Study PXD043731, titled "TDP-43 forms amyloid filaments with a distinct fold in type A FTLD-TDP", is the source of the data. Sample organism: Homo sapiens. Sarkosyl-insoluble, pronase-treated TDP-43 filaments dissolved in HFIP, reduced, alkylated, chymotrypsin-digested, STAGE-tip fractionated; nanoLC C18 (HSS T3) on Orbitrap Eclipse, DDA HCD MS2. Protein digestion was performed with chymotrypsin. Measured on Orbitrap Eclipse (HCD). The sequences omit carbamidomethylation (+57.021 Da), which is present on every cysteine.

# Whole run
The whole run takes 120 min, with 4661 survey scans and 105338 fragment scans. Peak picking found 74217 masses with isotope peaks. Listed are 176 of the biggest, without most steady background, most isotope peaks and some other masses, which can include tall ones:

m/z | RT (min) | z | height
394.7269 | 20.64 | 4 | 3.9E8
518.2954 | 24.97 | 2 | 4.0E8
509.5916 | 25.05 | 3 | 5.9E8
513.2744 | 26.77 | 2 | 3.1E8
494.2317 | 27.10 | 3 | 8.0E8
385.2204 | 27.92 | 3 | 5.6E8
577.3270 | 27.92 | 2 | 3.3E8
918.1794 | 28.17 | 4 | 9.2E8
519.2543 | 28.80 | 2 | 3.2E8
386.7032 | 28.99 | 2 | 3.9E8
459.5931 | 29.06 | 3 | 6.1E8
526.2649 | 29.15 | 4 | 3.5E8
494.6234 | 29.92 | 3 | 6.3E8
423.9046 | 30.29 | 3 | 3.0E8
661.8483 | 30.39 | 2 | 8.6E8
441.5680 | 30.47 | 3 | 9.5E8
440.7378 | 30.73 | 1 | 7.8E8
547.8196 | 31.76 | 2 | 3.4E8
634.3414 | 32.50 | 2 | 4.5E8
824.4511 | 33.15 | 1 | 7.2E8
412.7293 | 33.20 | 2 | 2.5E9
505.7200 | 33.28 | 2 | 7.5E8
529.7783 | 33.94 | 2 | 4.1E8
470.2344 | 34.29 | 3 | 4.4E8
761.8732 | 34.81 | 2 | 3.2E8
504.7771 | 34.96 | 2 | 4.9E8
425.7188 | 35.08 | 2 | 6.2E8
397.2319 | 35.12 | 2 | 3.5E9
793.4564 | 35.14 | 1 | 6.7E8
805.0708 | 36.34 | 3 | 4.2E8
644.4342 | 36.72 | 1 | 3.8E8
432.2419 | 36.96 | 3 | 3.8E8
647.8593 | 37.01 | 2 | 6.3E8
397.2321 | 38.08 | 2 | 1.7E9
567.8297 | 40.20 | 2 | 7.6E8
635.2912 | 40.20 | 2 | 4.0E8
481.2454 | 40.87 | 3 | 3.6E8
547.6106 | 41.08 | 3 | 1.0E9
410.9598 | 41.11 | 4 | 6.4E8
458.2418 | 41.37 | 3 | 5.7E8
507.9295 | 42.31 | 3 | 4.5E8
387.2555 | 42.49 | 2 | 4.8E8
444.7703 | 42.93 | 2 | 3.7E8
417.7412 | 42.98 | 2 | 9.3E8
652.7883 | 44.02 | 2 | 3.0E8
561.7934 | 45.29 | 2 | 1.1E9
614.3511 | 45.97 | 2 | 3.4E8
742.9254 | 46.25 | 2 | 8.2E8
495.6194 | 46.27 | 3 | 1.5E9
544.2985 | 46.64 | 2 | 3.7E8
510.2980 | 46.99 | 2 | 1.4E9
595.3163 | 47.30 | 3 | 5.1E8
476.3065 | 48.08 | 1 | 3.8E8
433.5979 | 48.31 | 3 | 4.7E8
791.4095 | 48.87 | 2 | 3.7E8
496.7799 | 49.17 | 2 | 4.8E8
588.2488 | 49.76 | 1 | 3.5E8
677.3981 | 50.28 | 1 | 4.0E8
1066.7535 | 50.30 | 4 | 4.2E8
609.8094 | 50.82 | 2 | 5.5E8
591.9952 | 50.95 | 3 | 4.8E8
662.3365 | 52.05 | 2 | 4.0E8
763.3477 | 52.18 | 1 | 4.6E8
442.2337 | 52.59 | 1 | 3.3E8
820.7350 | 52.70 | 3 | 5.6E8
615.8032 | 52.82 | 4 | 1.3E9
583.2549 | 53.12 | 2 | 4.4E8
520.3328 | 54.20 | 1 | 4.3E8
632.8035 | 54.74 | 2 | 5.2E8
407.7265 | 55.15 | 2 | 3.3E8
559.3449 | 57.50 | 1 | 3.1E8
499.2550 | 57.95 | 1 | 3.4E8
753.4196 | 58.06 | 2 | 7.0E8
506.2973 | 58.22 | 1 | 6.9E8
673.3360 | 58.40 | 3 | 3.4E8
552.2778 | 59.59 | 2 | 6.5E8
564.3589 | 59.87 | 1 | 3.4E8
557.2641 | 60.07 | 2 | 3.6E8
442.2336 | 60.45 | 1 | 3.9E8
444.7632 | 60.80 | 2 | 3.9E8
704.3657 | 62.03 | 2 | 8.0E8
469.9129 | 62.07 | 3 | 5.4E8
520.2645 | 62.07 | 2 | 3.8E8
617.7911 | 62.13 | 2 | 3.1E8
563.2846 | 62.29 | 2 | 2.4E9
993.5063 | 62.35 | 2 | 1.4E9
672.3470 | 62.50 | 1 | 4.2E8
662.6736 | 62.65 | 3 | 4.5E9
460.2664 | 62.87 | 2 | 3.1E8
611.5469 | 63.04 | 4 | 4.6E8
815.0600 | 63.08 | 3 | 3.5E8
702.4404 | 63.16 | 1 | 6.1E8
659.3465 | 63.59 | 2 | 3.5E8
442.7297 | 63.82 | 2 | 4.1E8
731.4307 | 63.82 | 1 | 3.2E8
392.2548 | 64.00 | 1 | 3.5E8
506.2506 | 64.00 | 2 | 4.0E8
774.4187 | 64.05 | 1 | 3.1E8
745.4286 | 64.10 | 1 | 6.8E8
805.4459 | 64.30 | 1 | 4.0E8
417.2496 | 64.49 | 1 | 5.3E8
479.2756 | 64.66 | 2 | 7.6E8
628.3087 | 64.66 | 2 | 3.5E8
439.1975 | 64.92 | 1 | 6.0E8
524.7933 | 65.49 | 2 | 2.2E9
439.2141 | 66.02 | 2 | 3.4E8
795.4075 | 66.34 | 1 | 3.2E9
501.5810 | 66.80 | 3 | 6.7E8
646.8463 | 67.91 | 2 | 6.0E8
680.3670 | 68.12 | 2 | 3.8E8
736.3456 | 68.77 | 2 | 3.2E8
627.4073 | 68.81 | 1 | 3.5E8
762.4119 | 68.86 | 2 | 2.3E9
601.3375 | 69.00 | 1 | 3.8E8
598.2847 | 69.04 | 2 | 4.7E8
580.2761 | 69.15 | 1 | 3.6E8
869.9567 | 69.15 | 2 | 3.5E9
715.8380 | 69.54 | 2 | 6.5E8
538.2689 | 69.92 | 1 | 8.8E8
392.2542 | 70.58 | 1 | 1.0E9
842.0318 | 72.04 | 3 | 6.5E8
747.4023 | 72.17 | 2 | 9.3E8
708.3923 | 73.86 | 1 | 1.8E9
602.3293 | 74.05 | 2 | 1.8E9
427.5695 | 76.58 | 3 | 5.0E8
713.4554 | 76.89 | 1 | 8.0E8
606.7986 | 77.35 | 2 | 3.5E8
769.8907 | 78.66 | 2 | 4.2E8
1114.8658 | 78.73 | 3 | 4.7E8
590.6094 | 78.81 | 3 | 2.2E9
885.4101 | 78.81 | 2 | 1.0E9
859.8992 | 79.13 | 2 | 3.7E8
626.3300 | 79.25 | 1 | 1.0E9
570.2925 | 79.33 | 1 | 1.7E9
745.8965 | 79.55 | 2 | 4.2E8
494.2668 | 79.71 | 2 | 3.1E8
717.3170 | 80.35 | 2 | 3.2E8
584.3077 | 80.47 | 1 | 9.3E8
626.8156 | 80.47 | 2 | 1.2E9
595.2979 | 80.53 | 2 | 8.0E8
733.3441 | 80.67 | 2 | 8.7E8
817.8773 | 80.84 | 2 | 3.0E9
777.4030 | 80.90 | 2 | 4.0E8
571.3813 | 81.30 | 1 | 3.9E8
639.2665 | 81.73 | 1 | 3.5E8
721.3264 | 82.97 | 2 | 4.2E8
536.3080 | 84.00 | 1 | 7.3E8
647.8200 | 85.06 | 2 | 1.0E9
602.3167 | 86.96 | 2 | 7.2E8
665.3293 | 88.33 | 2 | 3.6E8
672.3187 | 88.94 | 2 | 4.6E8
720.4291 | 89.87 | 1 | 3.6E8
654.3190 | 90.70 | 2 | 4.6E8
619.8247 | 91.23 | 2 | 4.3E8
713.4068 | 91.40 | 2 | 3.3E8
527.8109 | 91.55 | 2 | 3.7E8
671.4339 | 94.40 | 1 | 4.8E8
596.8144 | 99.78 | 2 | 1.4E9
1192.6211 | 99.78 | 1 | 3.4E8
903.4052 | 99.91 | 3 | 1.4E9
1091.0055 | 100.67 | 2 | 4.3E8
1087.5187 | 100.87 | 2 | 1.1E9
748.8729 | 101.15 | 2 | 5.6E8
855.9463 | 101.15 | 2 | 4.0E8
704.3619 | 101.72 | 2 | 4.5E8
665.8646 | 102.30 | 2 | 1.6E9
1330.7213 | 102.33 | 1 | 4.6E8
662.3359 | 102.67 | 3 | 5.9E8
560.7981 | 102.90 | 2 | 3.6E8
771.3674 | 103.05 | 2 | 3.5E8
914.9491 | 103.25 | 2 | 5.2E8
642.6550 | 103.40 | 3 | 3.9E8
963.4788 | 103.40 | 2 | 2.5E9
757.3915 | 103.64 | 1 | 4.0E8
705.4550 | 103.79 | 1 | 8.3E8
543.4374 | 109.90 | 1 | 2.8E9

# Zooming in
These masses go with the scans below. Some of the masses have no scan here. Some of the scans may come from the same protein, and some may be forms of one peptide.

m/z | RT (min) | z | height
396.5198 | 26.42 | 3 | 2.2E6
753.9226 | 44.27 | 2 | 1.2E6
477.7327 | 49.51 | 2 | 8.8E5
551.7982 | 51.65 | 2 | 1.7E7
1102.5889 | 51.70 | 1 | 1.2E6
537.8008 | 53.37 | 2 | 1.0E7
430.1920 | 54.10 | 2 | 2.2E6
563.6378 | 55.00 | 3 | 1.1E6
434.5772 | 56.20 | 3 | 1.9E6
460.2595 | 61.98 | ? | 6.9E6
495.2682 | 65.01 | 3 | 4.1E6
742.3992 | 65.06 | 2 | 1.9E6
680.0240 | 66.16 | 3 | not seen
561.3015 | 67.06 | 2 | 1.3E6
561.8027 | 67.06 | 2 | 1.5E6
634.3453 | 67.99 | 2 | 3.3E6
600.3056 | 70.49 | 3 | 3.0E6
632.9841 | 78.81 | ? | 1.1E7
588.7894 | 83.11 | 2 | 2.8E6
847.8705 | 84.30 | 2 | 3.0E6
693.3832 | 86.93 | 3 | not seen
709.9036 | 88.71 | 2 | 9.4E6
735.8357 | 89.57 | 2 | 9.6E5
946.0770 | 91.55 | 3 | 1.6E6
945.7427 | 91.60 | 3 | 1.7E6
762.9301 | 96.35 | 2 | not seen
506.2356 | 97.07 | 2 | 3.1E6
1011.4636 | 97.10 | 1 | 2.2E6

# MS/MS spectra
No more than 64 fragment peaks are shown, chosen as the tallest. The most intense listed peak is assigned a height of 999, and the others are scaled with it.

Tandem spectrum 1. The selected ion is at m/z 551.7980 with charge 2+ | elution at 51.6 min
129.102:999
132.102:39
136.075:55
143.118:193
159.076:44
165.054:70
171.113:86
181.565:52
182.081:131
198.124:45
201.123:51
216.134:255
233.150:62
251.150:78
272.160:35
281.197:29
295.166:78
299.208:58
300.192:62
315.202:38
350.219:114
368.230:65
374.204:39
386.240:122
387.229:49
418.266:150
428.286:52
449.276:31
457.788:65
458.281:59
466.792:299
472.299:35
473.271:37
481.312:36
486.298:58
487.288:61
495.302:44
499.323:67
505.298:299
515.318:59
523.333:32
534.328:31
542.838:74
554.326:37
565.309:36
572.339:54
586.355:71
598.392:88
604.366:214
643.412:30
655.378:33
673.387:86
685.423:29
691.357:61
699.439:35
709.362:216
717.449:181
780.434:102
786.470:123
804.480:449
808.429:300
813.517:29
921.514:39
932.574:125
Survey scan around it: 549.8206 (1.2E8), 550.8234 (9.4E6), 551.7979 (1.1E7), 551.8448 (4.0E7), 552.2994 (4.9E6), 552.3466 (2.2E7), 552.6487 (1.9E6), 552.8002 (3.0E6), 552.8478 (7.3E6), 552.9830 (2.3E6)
Marked peaks:
m/z 182.081: y1 +Y
m/z 295.166: y2 +I
m/z 251.150: b2 +IH
m/z 350.219: b3 +V
m/z 565.309: b5 +SQ
m/z 709.362: b7 +SG
m/z 808.429: b8 +V
m/z 921.514: b9 +I
m/z 691.357: b7-18
m/z 780.434: a8
m/z 136.075: immonium Y
Suggested sequence: IHVSQSGVIY
Posterior probability: 99%
Alternative assignments: none in contention

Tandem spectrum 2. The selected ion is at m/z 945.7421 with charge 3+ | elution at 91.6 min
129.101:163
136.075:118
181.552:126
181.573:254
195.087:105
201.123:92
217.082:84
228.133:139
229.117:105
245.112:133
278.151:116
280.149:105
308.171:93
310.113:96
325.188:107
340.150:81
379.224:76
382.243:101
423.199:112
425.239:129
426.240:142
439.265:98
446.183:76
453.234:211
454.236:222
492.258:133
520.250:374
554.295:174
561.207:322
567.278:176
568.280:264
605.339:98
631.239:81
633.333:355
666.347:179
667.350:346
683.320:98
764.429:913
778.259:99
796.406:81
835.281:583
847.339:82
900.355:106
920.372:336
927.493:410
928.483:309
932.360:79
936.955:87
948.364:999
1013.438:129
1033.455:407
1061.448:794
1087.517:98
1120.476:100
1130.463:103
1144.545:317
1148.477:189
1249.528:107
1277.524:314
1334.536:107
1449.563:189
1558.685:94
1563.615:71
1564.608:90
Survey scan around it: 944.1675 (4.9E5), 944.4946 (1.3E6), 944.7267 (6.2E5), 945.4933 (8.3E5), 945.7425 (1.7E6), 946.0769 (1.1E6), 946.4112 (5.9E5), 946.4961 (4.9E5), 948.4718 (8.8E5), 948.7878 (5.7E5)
Marked peaks:
m/z 382.243: y3 +HIL
m/z 439.265: y4 +G
m/z 554.295: y5 +D
m/z 764.429: y7 +PL
m/z 927.493: y8 +Y
m/z 1087.517: y9 +C
m/z 1144.545: y10 +G
m/z 1558.685: y14
m/z 446.183: b3 +RCE
m/z 561.207: b4 +D
m/z 778.259: b6 +CG
m/z 835.281: b7 +G
m/z 948.364: b8 +L
m/z 1061.448: b9 +L
m/z 1148.477: b10 +S
m/z 1277.524: b11 +E
m/z 1334.536: b12 +G
m/z 1449.563: b13 +D
m/z 1563.615: b14 +N
m/z 325.188: y6-18^2
m/z 1130.463: b10-18
m/z 920.372: a8
m/z 1033.455: a9
m/z 1249.528: a11
m/z 195.087: GH internal
m/z 201.123: LS internal
m/z 217.082: SE internal
m/z 228.133: GGL internal
m/z 229.117: LD internal
m/z 308.171: GHI internal
m/z 310.113: DGH internal
m/z 423.199: LDGH internal
m/z 520.250: PLDGH internal
m/z 633.333: PLDGHI internal
m/z 136.075: immonium Y
m/z 1564.608: b14+i
Suggested sequence: RCEDCGGLLSEGDNQGCYPLDGHIL
Posterior probability: 99%
Alternative assignments: none in contention

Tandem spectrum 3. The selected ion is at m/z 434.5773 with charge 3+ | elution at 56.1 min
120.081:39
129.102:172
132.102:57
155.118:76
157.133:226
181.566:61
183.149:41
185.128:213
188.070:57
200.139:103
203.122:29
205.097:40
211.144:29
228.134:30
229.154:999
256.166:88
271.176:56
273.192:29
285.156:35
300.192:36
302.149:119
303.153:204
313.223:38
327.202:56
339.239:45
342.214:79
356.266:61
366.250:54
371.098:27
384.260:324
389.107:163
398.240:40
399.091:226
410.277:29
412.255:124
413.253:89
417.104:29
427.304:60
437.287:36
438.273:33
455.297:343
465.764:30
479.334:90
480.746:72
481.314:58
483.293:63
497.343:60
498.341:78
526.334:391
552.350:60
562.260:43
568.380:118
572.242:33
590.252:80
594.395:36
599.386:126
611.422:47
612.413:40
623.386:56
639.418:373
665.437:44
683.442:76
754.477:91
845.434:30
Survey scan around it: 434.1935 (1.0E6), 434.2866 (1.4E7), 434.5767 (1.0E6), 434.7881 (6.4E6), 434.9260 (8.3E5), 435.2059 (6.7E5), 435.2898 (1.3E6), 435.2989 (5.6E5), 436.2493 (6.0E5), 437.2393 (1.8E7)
Marked peaks:
m/z 132.102: y1 +L
m/z 229.154: y2 +P
m/z 498.341: y4 +RL
m/z 599.386: y5 +T
m/z 590.252: b6
m/z 480.746: b9^2 +ITR
m/z 211.144: y2-18
m/z 481.314: y4-17
m/z 572.242: b6-18
m/z 562.260: a6
Suggested sequence: SGRDSSITRLPL
Posterior probability: 99%
Alternative assignments: none in contention

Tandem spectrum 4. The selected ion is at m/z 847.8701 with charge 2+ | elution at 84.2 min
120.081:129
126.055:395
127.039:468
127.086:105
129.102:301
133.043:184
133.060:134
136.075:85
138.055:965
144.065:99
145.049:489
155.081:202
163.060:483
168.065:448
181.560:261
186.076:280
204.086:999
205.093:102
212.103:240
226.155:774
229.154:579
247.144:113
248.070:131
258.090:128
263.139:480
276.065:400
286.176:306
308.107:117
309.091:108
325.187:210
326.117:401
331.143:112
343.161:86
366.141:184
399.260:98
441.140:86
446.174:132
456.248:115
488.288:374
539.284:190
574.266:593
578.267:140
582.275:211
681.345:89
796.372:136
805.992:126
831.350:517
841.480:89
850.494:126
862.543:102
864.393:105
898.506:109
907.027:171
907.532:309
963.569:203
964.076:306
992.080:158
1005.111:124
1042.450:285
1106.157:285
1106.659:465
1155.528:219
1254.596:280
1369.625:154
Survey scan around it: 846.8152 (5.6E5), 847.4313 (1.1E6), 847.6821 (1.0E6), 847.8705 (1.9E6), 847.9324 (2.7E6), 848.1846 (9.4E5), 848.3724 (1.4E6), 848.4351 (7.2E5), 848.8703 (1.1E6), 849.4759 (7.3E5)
Marked peaks:
m/z 326.117: y2 +CF
m/z 441.140: y3 +D
m/z 864.393: y7
m/z 574.266: b5
m/z 831.350: b7 +PC
m/z 1042.450: b9 +PN
m/z 1155.528: b10 +L
m/z 578.267: b10^2
m/z 1254.596: b11 +V
m/z 1369.625: b12 +D
m/z 308.107: y2-18
m/z 120.081: immonium F
m/z 133.043: immonium C(cam)
Suggested sequence: KCGIDPCPNLVDCF
Posterior probability: 90%
Alternative assignments: none in contention

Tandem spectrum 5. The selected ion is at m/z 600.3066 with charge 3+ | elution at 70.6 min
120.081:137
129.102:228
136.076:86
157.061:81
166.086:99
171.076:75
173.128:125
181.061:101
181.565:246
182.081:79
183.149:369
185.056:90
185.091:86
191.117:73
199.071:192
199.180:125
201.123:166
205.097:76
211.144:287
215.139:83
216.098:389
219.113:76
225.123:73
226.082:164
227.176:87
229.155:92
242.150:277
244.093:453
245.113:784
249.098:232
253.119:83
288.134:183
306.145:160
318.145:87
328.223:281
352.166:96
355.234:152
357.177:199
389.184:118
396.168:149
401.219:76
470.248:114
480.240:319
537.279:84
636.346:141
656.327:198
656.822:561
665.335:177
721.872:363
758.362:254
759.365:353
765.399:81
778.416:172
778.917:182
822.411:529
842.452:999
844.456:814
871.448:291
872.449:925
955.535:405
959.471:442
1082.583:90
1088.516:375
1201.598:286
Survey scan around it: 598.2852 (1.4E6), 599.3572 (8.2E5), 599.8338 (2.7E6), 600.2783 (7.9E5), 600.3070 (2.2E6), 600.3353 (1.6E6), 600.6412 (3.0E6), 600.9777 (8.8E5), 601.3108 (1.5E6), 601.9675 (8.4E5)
Marked peaks:
m/z 166.086: y1 +F
m/z 537.279: y4 +RSQ
m/z 636.346: y5 +V
m/z 765.399: y6 +E
m/z 822.411: y7 +G
m/z 959.471: y8 +H
m/z 480.240: y8^2
m/z 1088.516: y9 +E
m/z 1201.598: y10 +I
m/z 665.335: y11^2 +Q
m/z 721.872: y12^2 +I
m/z 778.416: y13^2 +L
m/z 244.093: b2 +NE
m/z 357.177: b3 +L
m/z 656.327: y11-18^2
m/z 656.822: y11-17^2
m/z 226.082: b2-18
m/z 216.098: a2
m/z 355.234: LIQ internal
m/z 120.081: immonium F
m/z 778.917: y13^2+i
Suggested sequence: NELIQIEHGEVRSQF
Posterior probability: 99%
Alternative assignments: none in contention

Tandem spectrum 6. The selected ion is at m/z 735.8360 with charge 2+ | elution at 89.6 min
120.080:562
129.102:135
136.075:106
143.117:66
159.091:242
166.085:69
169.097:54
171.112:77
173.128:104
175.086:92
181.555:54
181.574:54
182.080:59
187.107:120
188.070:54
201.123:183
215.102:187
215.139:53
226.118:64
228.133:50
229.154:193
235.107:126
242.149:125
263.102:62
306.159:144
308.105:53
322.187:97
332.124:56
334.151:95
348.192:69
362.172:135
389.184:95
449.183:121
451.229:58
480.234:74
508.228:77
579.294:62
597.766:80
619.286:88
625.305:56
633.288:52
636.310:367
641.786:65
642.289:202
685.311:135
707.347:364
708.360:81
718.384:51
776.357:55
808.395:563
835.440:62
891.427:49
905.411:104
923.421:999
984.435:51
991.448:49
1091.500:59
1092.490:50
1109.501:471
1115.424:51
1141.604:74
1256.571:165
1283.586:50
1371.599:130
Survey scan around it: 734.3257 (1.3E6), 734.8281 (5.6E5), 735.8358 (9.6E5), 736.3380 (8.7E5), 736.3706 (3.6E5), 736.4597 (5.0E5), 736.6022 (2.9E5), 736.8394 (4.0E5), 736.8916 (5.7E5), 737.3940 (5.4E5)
Marked peaks:
m/z 166.085: y1 +F
m/z 322.187: y2 +R
m/z 451.229: y3 +E
m/z 579.294: y4 +Q
m/z 636.310: y5 +G
m/z 707.347: y6 +A
m/z 808.395: y7 +T
m/z 923.421: y8 +D
m/z 1109.501: y9 +W
m/z 1256.571: y10 +F
m/z 1371.599: y11 +D
m/z 215.102: b2 +VD
m/z 362.172: b3 +F
m/z 619.286: y5-17
m/z 905.411: y8-18
m/z 1091.500: y9-18
m/z 187.107: a2
m/z 235.107: DF-28 internal
m/z 263.102: DF internal
m/z 449.183: DFW internal
m/z 120.080: immonium F
m/z 159.091: immonium W
Suggested sequence: VDFWDTAGQERF
Posterior probability: 99%
Alternative assignments: none in contention

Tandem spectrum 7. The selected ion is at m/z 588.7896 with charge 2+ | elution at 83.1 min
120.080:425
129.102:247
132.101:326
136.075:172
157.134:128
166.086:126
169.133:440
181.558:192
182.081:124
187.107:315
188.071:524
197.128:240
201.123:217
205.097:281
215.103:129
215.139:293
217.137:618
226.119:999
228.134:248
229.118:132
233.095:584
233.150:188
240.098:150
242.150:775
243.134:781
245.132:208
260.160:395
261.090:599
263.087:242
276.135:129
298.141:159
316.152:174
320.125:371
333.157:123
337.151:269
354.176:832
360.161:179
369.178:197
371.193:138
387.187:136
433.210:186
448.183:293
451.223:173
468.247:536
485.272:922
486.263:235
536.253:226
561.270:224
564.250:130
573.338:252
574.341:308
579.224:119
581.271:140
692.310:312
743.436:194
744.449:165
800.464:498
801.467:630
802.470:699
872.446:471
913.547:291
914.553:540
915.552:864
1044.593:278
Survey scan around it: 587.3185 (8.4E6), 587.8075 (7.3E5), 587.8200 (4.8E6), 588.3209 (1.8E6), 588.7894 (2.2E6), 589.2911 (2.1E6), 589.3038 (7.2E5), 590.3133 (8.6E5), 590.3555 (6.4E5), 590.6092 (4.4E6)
Marked peaks:
m/z 132.101: y1 +L
m/z 260.160: y2 +Q
m/z 485.272: y4 +PQ
m/z 245.132: b2 +LM
m/z 360.161: b3 +D
m/z 564.250: b5 +GF
m/z 692.310: b6 +Q
m/z 242.150: y2-18
m/z 243.134: y2-17
m/z 371.193: y3-17
m/z 468.247: y4-17
m/z 217.137: a2
m/z 536.253: a5
m/z 320.125: DGF internal
m/z 333.157: GFQ internal
m/z 354.176: QPQ internal
m/z 448.183: DGFQ internal
m/z 120.080: immonium F
Suggested sequence: LMDGFQPQQL
Posterior probability: 99%
Alternative assignments: none in contention

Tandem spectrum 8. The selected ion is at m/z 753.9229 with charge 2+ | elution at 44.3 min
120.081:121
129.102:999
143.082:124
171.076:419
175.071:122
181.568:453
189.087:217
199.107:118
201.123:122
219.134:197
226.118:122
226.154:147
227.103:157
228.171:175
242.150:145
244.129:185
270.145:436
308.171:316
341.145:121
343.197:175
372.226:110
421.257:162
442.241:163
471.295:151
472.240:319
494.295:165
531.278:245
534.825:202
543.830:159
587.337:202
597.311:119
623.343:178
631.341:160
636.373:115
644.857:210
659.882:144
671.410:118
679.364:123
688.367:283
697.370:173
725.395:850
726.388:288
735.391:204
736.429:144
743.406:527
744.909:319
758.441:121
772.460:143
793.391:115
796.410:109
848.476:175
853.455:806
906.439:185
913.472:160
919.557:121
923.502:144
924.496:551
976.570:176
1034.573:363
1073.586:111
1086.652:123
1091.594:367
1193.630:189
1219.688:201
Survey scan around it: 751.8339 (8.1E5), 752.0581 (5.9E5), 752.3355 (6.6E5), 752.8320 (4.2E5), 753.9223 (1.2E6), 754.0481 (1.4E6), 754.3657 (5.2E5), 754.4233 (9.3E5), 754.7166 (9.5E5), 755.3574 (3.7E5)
Marked peaks:
m/z 219.134: y2 +SL
m/z 735.391: y7
m/z 848.476: y8 +L
m/z 976.570: y9 +K
m/z 1091.594: y10 +D
m/z 1219.688: y11 +K
m/z 659.882: y12^2 +V
m/z 189.087: b2 +ST
m/z 531.278: b5 +VKD
m/z 772.460: b7 +KL
m/z 494.295: b9^2 +SK
m/z 1086.652: b10 +V
m/z 543.830: b10^2
m/z 587.337: b11^2 +S
m/z 644.857: b12^2 +D
m/z 688.367: b13^2 +S
m/z 201.123: y2-18
m/z 1073.586: y10-18
m/z 171.076: b2-18
m/z 270.145: b3-18
m/z 534.825: b10-18^2
m/z 679.364: b13-18^2
m/z 744.909: prec-18^2
m/z 343.197: VKD internal
m/z 372.226: KDK internal
m/z 471.295: VKDK internal
Suggested sequence: STVKDKLSKVSDSL
Posterior probability: 99%
Alternative assignments: none in contention

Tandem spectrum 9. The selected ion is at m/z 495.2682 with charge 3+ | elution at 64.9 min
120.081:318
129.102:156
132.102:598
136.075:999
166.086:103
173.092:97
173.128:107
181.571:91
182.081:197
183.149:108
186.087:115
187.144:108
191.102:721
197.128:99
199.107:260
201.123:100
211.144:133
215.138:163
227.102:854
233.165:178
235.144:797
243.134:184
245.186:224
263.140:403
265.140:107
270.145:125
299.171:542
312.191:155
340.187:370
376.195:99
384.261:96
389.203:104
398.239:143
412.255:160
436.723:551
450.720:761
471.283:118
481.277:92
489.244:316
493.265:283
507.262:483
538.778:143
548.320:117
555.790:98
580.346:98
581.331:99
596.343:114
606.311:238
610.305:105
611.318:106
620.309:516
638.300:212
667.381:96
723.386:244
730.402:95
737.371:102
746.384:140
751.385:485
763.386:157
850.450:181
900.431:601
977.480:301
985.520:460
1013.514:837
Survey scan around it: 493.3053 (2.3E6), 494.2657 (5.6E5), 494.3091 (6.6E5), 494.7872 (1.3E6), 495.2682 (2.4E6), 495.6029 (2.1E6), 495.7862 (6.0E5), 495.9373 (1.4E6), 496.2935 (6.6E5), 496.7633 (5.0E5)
Marked peaks:
m/z 132.102: y1 +L
m/z 245.186: y2 +I
m/z 471.283: y4 +PE
m/z 263.140: b2 +YV
m/z 900.431: b8
m/z 450.720: b8^2
m/z 1013.514: b9 +L
m/z 507.262: b9^2
m/z 555.790: b10^2 +P
m/z 620.309: b11^2 +E
m/z 235.144: a2
m/z 985.520: a9
m/z 340.187: LPE internal
m/z 136.075: immonium Y
Suggested sequence: YVASREGHLPEIL
Posterior probability: 99%
Alternative assignments: none in contention

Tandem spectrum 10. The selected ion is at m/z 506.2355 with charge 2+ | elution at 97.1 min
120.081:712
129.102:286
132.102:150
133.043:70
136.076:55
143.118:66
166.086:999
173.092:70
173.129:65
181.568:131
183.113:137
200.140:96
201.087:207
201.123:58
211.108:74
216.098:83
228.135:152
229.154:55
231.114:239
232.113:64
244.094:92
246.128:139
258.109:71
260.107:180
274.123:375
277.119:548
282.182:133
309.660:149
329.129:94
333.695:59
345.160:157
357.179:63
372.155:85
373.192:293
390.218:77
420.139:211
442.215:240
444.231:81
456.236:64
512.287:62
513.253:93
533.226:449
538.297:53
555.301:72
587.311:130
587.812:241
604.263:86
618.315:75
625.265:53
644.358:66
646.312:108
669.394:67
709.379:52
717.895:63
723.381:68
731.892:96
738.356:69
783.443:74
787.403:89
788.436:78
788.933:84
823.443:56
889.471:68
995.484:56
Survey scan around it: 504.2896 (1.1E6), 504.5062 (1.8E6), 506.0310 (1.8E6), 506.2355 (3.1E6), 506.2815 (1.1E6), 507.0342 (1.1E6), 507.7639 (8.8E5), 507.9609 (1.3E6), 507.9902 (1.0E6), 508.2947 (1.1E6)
Marked peaks:
m/z 166.086: y1 +F
m/z 738.356: y6
m/z 274.123: b2 +IC
m/z 373.192: b3 +V
m/z 533.226: b4 +C
m/z 646.312: b5 +I
m/z 277.119: y2-18
m/z 246.128: a2
m/z 618.315: a5
m/z 345.160: CIA internal
m/z 420.139: CVC internal
m/z 444.231: VCIA internal
m/z 120.081: immonium F
m/z 133.043: immonium C(cam)
Suggested sequence: ICVCIAEF
Posterior probability: 98%
Alternative assignments: none in contention

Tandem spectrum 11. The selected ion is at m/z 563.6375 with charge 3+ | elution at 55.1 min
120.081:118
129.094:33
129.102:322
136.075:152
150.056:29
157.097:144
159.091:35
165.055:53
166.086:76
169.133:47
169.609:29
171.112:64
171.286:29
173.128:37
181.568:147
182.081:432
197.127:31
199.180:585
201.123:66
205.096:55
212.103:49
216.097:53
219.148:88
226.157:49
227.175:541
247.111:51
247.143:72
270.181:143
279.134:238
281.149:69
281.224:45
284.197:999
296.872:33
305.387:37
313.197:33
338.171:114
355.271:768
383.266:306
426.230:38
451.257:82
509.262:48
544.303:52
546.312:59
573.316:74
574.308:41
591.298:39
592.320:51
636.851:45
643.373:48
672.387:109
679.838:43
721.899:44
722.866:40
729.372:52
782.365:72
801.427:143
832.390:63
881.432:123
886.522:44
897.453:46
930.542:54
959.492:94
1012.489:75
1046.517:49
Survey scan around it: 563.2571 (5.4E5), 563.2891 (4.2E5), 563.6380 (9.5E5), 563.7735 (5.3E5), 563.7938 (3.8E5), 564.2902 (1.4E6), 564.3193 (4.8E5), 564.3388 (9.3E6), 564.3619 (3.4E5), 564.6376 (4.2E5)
Marked peaks:
m/z 150.056: y1 +M
m/z 247.111: y2 +P
m/z 573.316: y5 +RIG
m/z 672.387: y6 +V
m/z 801.427: y7 +E
m/z 959.492: y9 +SA
m/z 1046.517: y10 +S
m/z 544.303: b5
m/z 643.373: b6 +V
m/z 509.262: b10^2
m/z 636.851: b12^2 +VR
m/z 721.899: b14^2 +IG
Suggested sequence: TSVKQVSSAEVRIGPM
Posterior probability: 90%
Alternative assignments: none in contention

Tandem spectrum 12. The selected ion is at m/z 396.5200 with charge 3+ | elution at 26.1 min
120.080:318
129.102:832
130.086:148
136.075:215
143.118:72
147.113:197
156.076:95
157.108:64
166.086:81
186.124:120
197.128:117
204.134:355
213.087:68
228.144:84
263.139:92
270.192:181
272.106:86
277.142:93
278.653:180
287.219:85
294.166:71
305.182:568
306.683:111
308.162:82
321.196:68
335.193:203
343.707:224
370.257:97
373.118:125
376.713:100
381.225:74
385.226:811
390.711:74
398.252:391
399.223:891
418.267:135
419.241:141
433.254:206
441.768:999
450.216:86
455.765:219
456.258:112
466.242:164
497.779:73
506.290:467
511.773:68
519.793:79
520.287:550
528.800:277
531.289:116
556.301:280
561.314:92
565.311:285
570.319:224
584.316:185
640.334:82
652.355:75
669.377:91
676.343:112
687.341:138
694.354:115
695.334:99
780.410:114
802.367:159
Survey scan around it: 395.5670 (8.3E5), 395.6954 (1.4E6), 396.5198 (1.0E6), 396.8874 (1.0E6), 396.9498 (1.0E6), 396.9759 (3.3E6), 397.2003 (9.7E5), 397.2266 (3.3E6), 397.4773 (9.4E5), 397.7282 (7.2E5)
Marked peaks:
m/z 166.086: y1 +F
m/z 263.139: y2 +P
m/z 419.241: y3 +R
m/z 556.301: y4 +H
m/z 278.653: y4^2
m/z 687.341: y5 +M
m/z 802.367: y6 +D
m/z 450.216: y7^2 +P
m/z 272.106: b2-17
m/z 120.080: immonium F
Suggested sequence: KCPDMHRPF
Posterior probability: 90%
Alternative assignments: none in contention

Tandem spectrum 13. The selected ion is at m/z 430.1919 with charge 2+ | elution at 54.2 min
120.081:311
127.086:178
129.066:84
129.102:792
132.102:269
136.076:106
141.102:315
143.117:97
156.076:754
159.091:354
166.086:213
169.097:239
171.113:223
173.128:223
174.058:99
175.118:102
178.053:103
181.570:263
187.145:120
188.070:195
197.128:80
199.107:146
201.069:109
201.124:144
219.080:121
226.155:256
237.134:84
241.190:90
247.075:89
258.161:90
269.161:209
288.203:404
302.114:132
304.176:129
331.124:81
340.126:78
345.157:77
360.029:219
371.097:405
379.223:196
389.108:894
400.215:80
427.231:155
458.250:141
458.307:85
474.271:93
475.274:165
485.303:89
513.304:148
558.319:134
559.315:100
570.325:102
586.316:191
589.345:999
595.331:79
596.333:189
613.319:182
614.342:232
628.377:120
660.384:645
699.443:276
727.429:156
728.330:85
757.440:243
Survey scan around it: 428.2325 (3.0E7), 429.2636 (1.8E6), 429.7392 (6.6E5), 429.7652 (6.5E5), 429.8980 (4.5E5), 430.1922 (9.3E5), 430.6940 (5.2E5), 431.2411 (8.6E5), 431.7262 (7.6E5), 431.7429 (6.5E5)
Marked peaks:
m/z 156.076: y1 +H
m/z 269.161: y2 +L
m/z 427.231: y4 +GT
m/z 613.319: y5 +W
m/z 728.330: y6 +D
m/z 247.075: b2 +MD
m/z 219.080: a2
m/z 159.091: immonium W
Suggested sequence: MDWGTLH
Posterior probability: 85%
Alternative assignments: anything else, probability 15%

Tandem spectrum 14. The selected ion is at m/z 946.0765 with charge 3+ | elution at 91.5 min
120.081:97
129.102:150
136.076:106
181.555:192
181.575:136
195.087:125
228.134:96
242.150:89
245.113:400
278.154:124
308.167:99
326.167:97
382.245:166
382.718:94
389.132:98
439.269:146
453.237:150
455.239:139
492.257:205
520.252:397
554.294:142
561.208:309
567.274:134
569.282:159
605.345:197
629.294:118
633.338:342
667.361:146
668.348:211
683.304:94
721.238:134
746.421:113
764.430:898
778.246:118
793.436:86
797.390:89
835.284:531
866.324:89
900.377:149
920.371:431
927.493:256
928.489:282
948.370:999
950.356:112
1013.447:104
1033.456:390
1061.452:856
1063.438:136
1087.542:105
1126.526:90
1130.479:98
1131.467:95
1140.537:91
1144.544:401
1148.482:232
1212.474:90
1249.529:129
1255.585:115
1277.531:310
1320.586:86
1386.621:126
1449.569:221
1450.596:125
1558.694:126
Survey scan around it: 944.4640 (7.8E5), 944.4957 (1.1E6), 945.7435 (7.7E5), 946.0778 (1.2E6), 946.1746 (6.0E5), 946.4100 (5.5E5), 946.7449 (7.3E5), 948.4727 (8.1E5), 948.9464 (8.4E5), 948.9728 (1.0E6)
Marked peaks:
m/z 382.245: y3 +HIL
m/z 439.269: y4 +G
m/z 554.294: y5 +D
m/z 764.430: y7 +PL
m/z 382.718: y7^2
m/z 927.493: y8 +Y
m/z 1144.544: y10 +GC
m/z 1558.694: y14
m/z 561.208: b4
m/z 721.238: b5 +C
m/z 835.284: b7 +GG
m/z 948.370: b8 +L
m/z 1061.452: b9 +L
m/z 1148.482: b10 +S
m/z 1277.531: b11 +E
m/z 1449.569: b13 +GD
m/z 746.421: y7-18
m/z 455.239: y8-18^2
m/z 1126.526: y10-18
m/z 1255.585: y11-17
m/z 1130.479: b10-18
m/z 1131.467: b10-17
m/z 920.371: a8
m/z 1033.456: a9
m/z 1249.529: a11
m/z 195.087: GH internal
m/z 228.134: GGL internal
m/z 389.132: SEGD internal
m/z 520.252: PLDGH internal
m/z 633.338: PLDGHI internal
m/z 136.076: immonium Y
m/z 928.489: y8+i
Suggested sequence: RCEDCGGLLSEGDNQGCYPLDGHIL as its M+1 isotope
Posterior probability: 99%
Alternative assignments: none in contention

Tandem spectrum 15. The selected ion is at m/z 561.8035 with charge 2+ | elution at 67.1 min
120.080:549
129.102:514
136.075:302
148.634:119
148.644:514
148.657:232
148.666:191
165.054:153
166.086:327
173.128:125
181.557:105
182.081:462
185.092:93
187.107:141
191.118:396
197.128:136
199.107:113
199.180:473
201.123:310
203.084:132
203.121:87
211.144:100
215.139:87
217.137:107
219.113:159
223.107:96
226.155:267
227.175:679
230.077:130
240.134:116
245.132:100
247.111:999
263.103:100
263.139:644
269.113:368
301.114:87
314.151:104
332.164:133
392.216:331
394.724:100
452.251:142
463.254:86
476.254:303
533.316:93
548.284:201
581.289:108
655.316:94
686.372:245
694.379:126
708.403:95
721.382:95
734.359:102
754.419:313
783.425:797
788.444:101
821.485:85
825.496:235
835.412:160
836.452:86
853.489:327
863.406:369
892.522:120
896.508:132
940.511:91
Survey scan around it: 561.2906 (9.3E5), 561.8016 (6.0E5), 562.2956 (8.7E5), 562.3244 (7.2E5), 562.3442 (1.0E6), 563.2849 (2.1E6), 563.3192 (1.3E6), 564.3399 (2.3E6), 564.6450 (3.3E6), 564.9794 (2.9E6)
Marked peaks:
m/z 182.081: y1 +Y
m/z 269.113: y2 +S
m/z 708.403: y6
m/z 821.485: y7 +I
m/z 892.522: y8 +A
m/z 230.077: b2 +ND
m/z 301.114: b3 +A
m/z 754.419: b7
m/z 853.489: b8 +V
m/z 940.511: b9 +S
m/z 825.496: a8
m/z 136.075: immonium Y
Suggested sequence: NDAIRLAVSY as its M+1 isotope
Posterior probability: 99%
Alternative assignments: none in contention

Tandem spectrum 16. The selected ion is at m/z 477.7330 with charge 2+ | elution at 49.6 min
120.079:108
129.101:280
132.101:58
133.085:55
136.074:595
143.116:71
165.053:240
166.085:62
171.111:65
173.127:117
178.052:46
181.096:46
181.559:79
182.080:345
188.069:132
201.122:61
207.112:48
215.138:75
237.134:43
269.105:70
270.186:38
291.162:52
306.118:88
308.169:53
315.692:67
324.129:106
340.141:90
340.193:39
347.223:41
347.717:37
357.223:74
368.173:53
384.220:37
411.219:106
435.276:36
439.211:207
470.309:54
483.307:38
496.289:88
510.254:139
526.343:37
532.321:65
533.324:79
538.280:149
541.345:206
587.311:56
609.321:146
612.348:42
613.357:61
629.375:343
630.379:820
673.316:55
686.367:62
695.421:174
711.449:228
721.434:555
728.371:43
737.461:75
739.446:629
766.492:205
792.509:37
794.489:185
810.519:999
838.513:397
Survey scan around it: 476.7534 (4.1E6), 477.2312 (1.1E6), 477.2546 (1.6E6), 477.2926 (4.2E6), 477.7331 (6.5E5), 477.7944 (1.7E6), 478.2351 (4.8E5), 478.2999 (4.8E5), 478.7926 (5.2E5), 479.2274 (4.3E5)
Marked peaks:
m/z 182.080: y1 +Y
m/z 171.111: b2 +VA
m/z 439.211: b4 +MH
m/z 538.280: b5 +V
m/z 609.321: b6 +A
m/z 143.116: a2
m/z 411.219: a4
m/z 136.074: immonium Y
Suggested sequence: VAMHVAYY as its M+1 isotope
Posterior probability: 80%
Alternative assignments: anything else, probability 20%

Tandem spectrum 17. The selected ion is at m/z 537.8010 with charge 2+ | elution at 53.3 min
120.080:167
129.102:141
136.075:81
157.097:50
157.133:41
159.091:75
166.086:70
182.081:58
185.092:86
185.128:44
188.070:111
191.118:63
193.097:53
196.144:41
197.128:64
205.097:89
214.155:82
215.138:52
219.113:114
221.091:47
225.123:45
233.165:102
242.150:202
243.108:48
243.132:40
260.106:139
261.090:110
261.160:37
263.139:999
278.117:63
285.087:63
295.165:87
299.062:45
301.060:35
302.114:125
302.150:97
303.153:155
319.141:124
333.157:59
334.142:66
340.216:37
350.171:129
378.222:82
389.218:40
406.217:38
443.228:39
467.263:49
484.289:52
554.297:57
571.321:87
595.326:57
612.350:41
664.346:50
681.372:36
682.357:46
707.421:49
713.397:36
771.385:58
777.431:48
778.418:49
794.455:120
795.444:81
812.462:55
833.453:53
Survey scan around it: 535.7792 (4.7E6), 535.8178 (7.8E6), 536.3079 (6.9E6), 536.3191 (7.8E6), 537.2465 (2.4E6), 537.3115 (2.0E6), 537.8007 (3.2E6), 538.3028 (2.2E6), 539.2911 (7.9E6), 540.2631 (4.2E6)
Marked peaks:
m/z 166.086: y1 +F
m/z 263.139: y2 +P
m/z 350.171: y3 +S
m/z 833.453: y7
m/z 242.150: b2 +QI
m/z 484.289: b4 +KN
m/z 612.350: b5 +Q
m/z 812.462: b7 +IS
m/z 225.123: b2-17
m/z 467.263: b4-17
m/z 595.326: b5-17
m/z 707.421: b6-18
m/z 794.455: b7-18
m/z 214.155: a2
m/z 157.097: SP-28 internal
m/z 185.092: SP internal
m/z 243.108: NQ internal
m/z 443.228: NQIS internal
m/z 120.080: immonium F
Suggested sequence: QIKNQISPF
Posterior probability: 99%
Alternative assignments: none in contention

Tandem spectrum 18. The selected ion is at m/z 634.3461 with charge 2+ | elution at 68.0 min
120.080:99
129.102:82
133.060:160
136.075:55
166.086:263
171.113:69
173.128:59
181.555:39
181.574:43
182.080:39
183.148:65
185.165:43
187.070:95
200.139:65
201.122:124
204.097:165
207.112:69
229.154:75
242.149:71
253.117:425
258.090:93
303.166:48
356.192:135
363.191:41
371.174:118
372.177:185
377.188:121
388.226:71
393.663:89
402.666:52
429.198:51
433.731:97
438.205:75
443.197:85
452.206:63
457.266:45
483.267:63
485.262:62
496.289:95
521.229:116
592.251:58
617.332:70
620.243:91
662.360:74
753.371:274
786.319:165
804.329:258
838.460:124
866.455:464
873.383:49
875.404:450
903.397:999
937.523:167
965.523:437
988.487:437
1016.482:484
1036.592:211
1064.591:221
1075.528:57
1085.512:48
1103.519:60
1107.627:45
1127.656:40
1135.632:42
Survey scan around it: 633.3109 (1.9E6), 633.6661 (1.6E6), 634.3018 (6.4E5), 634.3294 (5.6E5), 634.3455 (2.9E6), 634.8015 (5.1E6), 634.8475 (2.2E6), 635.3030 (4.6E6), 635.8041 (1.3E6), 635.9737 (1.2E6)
Marked peaks:
m/z 133.060: y1 +N
m/z 204.097: y2 +A
m/z 303.166: y3 +V
m/z 496.289: b4
m/z 753.371: b6 +PC
m/z 377.188: b6^2
m/z 866.455: b7 +I
m/z 433.731: b7^2
m/z 965.523: b8 +V
m/z 483.267: b8^2
m/z 1064.591: b9 +V
m/z 1135.632: b10 +A
m/z 187.070: y2-17
m/z 838.460: a7
m/z 937.523: a8
m/z 1036.592: a9
m/z 1107.627: a10
m/z 371.174: IPC internal
Suggested sequence: RPEIPCIVVAN
Posterior probability: 99%
Alternative assignments: none in contention

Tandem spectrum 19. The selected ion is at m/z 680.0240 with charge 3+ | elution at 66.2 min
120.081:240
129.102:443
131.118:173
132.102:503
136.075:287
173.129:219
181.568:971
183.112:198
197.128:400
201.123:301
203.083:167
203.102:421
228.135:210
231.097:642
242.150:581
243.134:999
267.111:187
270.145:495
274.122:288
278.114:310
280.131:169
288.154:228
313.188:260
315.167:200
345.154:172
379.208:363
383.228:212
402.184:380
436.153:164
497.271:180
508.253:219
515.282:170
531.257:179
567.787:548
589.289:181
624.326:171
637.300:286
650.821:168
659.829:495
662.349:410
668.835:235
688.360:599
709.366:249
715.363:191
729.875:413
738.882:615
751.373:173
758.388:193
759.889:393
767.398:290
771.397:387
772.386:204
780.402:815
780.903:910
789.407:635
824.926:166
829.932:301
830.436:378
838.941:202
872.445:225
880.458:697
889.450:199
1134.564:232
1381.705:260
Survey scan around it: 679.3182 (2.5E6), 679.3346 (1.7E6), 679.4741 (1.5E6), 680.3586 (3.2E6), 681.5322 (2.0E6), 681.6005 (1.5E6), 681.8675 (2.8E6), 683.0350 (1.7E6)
Marked peaks:
m/z 132.102: y1 +L
m/z 830.436: y14^2
m/z 242.150: b2 +IQ
m/z 379.208: b3 +H
m/z 508.253: b4 +E
m/z 637.300: b5 +E
m/z 1134.564: b9
m/z 567.787: b9^2
m/z 624.326: b10^2 +I
m/z 688.360: b11^2 +Q
m/z 738.882: b12^2 +T
m/z 789.407: b13^2 +T
m/z 838.941: b14^2 +V
m/z 889.450: b15^2 +T
m/z 243.134: y2-18
m/z 729.875: b12-18^2
m/z 780.402: b13-18^2
m/z 780.903: b13-17^2
m/z 829.932: b14-18^2
m/z 880.458: b15-18^2
m/z 173.129: TV-28 internal
m/z 183.112: TV-18 internal
m/z 201.123: TV internal
m/z 203.102: TT internal
m/z 228.135: LN internal
m/z 231.097: TE internal
m/z 267.111: HE internal
Suggested sequence: IQHEELNNRIQTTVTEL
Posterior probability: 99%
Alternative assignments: none in contention

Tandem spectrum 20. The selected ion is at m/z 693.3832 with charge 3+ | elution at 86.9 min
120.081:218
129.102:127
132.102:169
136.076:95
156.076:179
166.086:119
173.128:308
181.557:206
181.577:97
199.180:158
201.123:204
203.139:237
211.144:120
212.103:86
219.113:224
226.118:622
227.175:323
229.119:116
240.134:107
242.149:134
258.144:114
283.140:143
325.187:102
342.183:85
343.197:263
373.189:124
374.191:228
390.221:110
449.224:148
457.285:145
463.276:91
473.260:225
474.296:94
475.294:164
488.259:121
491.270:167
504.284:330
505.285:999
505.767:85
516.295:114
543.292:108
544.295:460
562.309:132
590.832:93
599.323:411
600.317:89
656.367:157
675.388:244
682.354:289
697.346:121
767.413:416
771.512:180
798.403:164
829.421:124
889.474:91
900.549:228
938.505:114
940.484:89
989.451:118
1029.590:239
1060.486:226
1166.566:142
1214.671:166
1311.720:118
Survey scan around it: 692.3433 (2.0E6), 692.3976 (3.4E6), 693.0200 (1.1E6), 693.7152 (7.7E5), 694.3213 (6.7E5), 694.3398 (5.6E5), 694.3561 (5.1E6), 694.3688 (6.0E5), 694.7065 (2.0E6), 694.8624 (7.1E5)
Marked peaks:
m/z 132.102: y1 +L
m/z 203.139: y2 +A
m/z 771.512: y7
m/z 900.549: y8 +E
m/z 1029.590: y9 +E
m/z 1214.671: y11 +GQ
m/z 1311.720: y12 +P
m/z 656.367: y12^2
m/z 258.144: b2 +KE
m/z 599.323: b5 +PIM
m/z 767.413: b7 +PA
m/z 938.505: b17^2
m/z 240.134: b2-18
m/z 226.118: APG internal
m/z 283.140: PGQ internal
m/z 342.183: PIM internal
Suggested sequence: KEPIMPAPGQEETVRIVAL
Posterior probability: 99%
Alternative assignments: none in contention

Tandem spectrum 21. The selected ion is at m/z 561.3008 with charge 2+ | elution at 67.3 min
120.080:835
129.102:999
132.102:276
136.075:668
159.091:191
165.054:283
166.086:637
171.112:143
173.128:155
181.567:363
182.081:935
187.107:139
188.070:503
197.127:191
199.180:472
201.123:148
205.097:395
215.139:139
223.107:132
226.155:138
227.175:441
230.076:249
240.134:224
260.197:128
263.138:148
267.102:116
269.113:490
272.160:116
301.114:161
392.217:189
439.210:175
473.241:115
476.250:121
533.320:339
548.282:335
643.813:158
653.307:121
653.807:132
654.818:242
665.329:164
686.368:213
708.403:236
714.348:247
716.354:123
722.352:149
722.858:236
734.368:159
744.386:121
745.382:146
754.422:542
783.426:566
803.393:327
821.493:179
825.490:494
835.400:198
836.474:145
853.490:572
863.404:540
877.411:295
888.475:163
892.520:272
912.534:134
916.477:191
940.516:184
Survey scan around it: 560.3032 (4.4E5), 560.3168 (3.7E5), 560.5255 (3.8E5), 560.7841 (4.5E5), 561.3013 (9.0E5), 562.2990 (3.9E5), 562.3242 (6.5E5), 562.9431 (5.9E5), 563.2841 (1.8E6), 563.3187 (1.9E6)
Marked peaks:
m/z 182.081: y1 +Y
m/z 269.113: y2 +S
m/z 708.403: y6
m/z 821.493: y7 +I
m/z 892.520: y8 +A
m/z 230.076: b2 +ND
m/z 301.114: b3 +A
m/z 754.422: b7
m/z 853.490: b8 +V
m/z 940.516: b9 +S
m/z 825.490: a8
m/z 136.075: immonium Y
Suggested sequence: NDAIRLAVSY
Posterior probability: 99%
Alternative assignments: none in contention

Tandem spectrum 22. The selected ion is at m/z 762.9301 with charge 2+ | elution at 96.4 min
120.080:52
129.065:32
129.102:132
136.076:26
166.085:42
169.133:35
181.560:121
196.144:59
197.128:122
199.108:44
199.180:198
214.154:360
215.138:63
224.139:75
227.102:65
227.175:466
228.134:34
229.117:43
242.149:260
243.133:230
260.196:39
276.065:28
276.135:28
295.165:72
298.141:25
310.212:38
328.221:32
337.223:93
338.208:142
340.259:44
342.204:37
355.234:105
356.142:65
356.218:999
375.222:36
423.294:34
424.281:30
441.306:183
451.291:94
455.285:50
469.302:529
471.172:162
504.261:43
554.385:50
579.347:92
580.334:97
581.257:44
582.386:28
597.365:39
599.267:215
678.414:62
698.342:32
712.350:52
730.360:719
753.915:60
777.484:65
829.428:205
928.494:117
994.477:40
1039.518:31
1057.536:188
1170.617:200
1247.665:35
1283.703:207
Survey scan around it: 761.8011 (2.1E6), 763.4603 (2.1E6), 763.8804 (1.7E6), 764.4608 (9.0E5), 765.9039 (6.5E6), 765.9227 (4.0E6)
Marked peaks:
m/z 260.196: y2 +KL
m/z 375.222: y3 +D
m/z 504.261: y4 +E
m/z 730.360: y6 +PE
m/z 829.428: y7 +V
m/z 928.494: y8 +V
m/z 1057.536: y9 +E
m/z 1170.617: y10 +L
m/z 1283.703: y11 +I
m/z 242.149: b2 +QI
m/z 355.234: b3 +I
m/z 597.365: b5 +LE
m/z 712.350: y6-18
m/z 1039.518: y9-18
m/z 224.139: b2-18
m/z 337.223: b3-18
m/z 338.208: b3-17
m/z 451.291: b4-17
m/z 579.347: b5-18
m/z 580.334: b5-17
m/z 678.414: b6-18
m/z 777.484: b7-18
m/z 214.154: a2
m/z 753.915: prec-18^2
m/z 169.133: VP-28 internal
m/z 197.128: VP internal
m/z 199.108: PE-28 internal
m/z 199.180: II-28 internal
m/z 215.138: LE-28 internal
m/z 227.102: PE internal
m/z 227.175: II internal
m/z 229.117: EV internal
m/z 243.133: LE internal
m/z 340.259: IIL internal
m/z 342.204: LEV internal
m/z 356.142: PEE internal
m/z 356.218: ILE internal
m/z 455.285: ILEV internal
m/z 469.302: IILE internal
m/z 471.172: PEED internal
m/z 599.267: PEEDK internal
Suggested sequence: QIILEVVPEEDKL
Posterior probability: 99%
Alternative assignments: none in contention

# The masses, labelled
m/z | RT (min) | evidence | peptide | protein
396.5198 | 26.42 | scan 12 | KCPDMHRPF | SLC7A11
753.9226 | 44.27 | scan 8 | STVKDKLSKVSDSL | EEA1
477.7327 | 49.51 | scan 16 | VAMHVAYY as its M+1 isotope (uncertain) | GJB6, if the peptide is right
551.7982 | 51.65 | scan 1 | IHVSQSGVIY | PDE8B
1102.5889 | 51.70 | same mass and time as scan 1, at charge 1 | IHVSQSGVIY | PDE8B
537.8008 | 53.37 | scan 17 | QIKNQISPF | GET3
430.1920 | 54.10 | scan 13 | MDWGTLH | GJB6
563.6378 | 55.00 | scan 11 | TSVKQVSSAEVRIGPM | PDE8B
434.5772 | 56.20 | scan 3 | SGRDSSITRLPL | SLC7A11
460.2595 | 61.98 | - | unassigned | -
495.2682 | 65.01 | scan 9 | YVASREGHLPEIL | SLC7A11
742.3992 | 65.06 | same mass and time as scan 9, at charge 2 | YVASREGHLPEIL | SLC7A11
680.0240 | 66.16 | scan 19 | IQHEELNNRIQTTVTEL | EEA1
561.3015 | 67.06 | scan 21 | NDAIRLAVSY | RABL2A (or a close relative)
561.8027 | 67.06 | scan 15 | NDAIRLAVSY as its M+1 isotope | RABL2A (or a close relative)
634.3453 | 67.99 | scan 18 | RPEIPCIVVAN | RABL2A (or a close relative)
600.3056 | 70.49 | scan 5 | NELIQIEHGEVRSQF | PDE8B
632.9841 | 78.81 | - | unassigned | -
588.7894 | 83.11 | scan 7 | LMDGFQPQQL | RABL2A (or a close relative)
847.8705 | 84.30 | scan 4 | KCGIDPCPNLVDCF | GJB6
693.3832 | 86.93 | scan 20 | KEPIMPAPGQEETVRIVAL | LPP
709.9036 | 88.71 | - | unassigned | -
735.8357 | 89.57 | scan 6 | VDFWDTAGQERF | RABL2A (or a close relative)
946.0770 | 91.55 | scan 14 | RCEDCGGLLSEGDNQGCYPLDGHIL as its M+1 isotope | LPP
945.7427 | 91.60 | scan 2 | RCEDCGGLLSEGDNQGCYPLDGHIL | LPP
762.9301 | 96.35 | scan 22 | QIILEVVPEEDKL | SLC7A11
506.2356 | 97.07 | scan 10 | ICVCIAEF | GET3
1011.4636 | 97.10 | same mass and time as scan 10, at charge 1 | ICVCIAEF | GET3

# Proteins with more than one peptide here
- Scans 1, 5 and 11: 3 peptides of High affinity cAMP-specific and IBMX-insensitive 3',5'-cyclic phosphodiesterase 8B (PDE8B, O95263). These scans cover residues 7-16, 110-125 and 249-263 of its 885 residues.
- Scans 2, 14 and 20: 2 peptides of Lipoma-preferred partner (LPP, Q93052). These scans cover residues 540-558 and 568-592 of its 612 residues.
- Scans 3, 9, 12 and 22: 4 peptides of Cystine/glutamate transporter (SLC7A11, Q9UPY5). These scans cover residues 226-237, 343-355, 413-421 and 489-501 of its 501 residues.
- Scans 4 and 13: 2 peptides of Gap junction beta-6 protein (GJB6, O95452). These scans cover residues 1-7 and 168-181 of its 261 residues. Scan 16 may belong here too.
- Scans 6, 7, 15, 18 and 21: 4 peptides of Rab-like protein 2A (RABL2A, Q9UBK7). These scans cover residues 42-51, 72-83, 123-133 and 171-180 of its 228 residues. Each could also come from a close relative.
- Scans 8 and 19: 2 peptides of Early endosome antigen 1 (EEA1, Q15075). These scans cover residues 825-841 and 856-869 of its 1411 residues.
- Scans 10 and 17: 2 peptides of ATPase GET3 (GET3, O43681). These scans cover residues 192-200 and 245-252 of its 348 residues.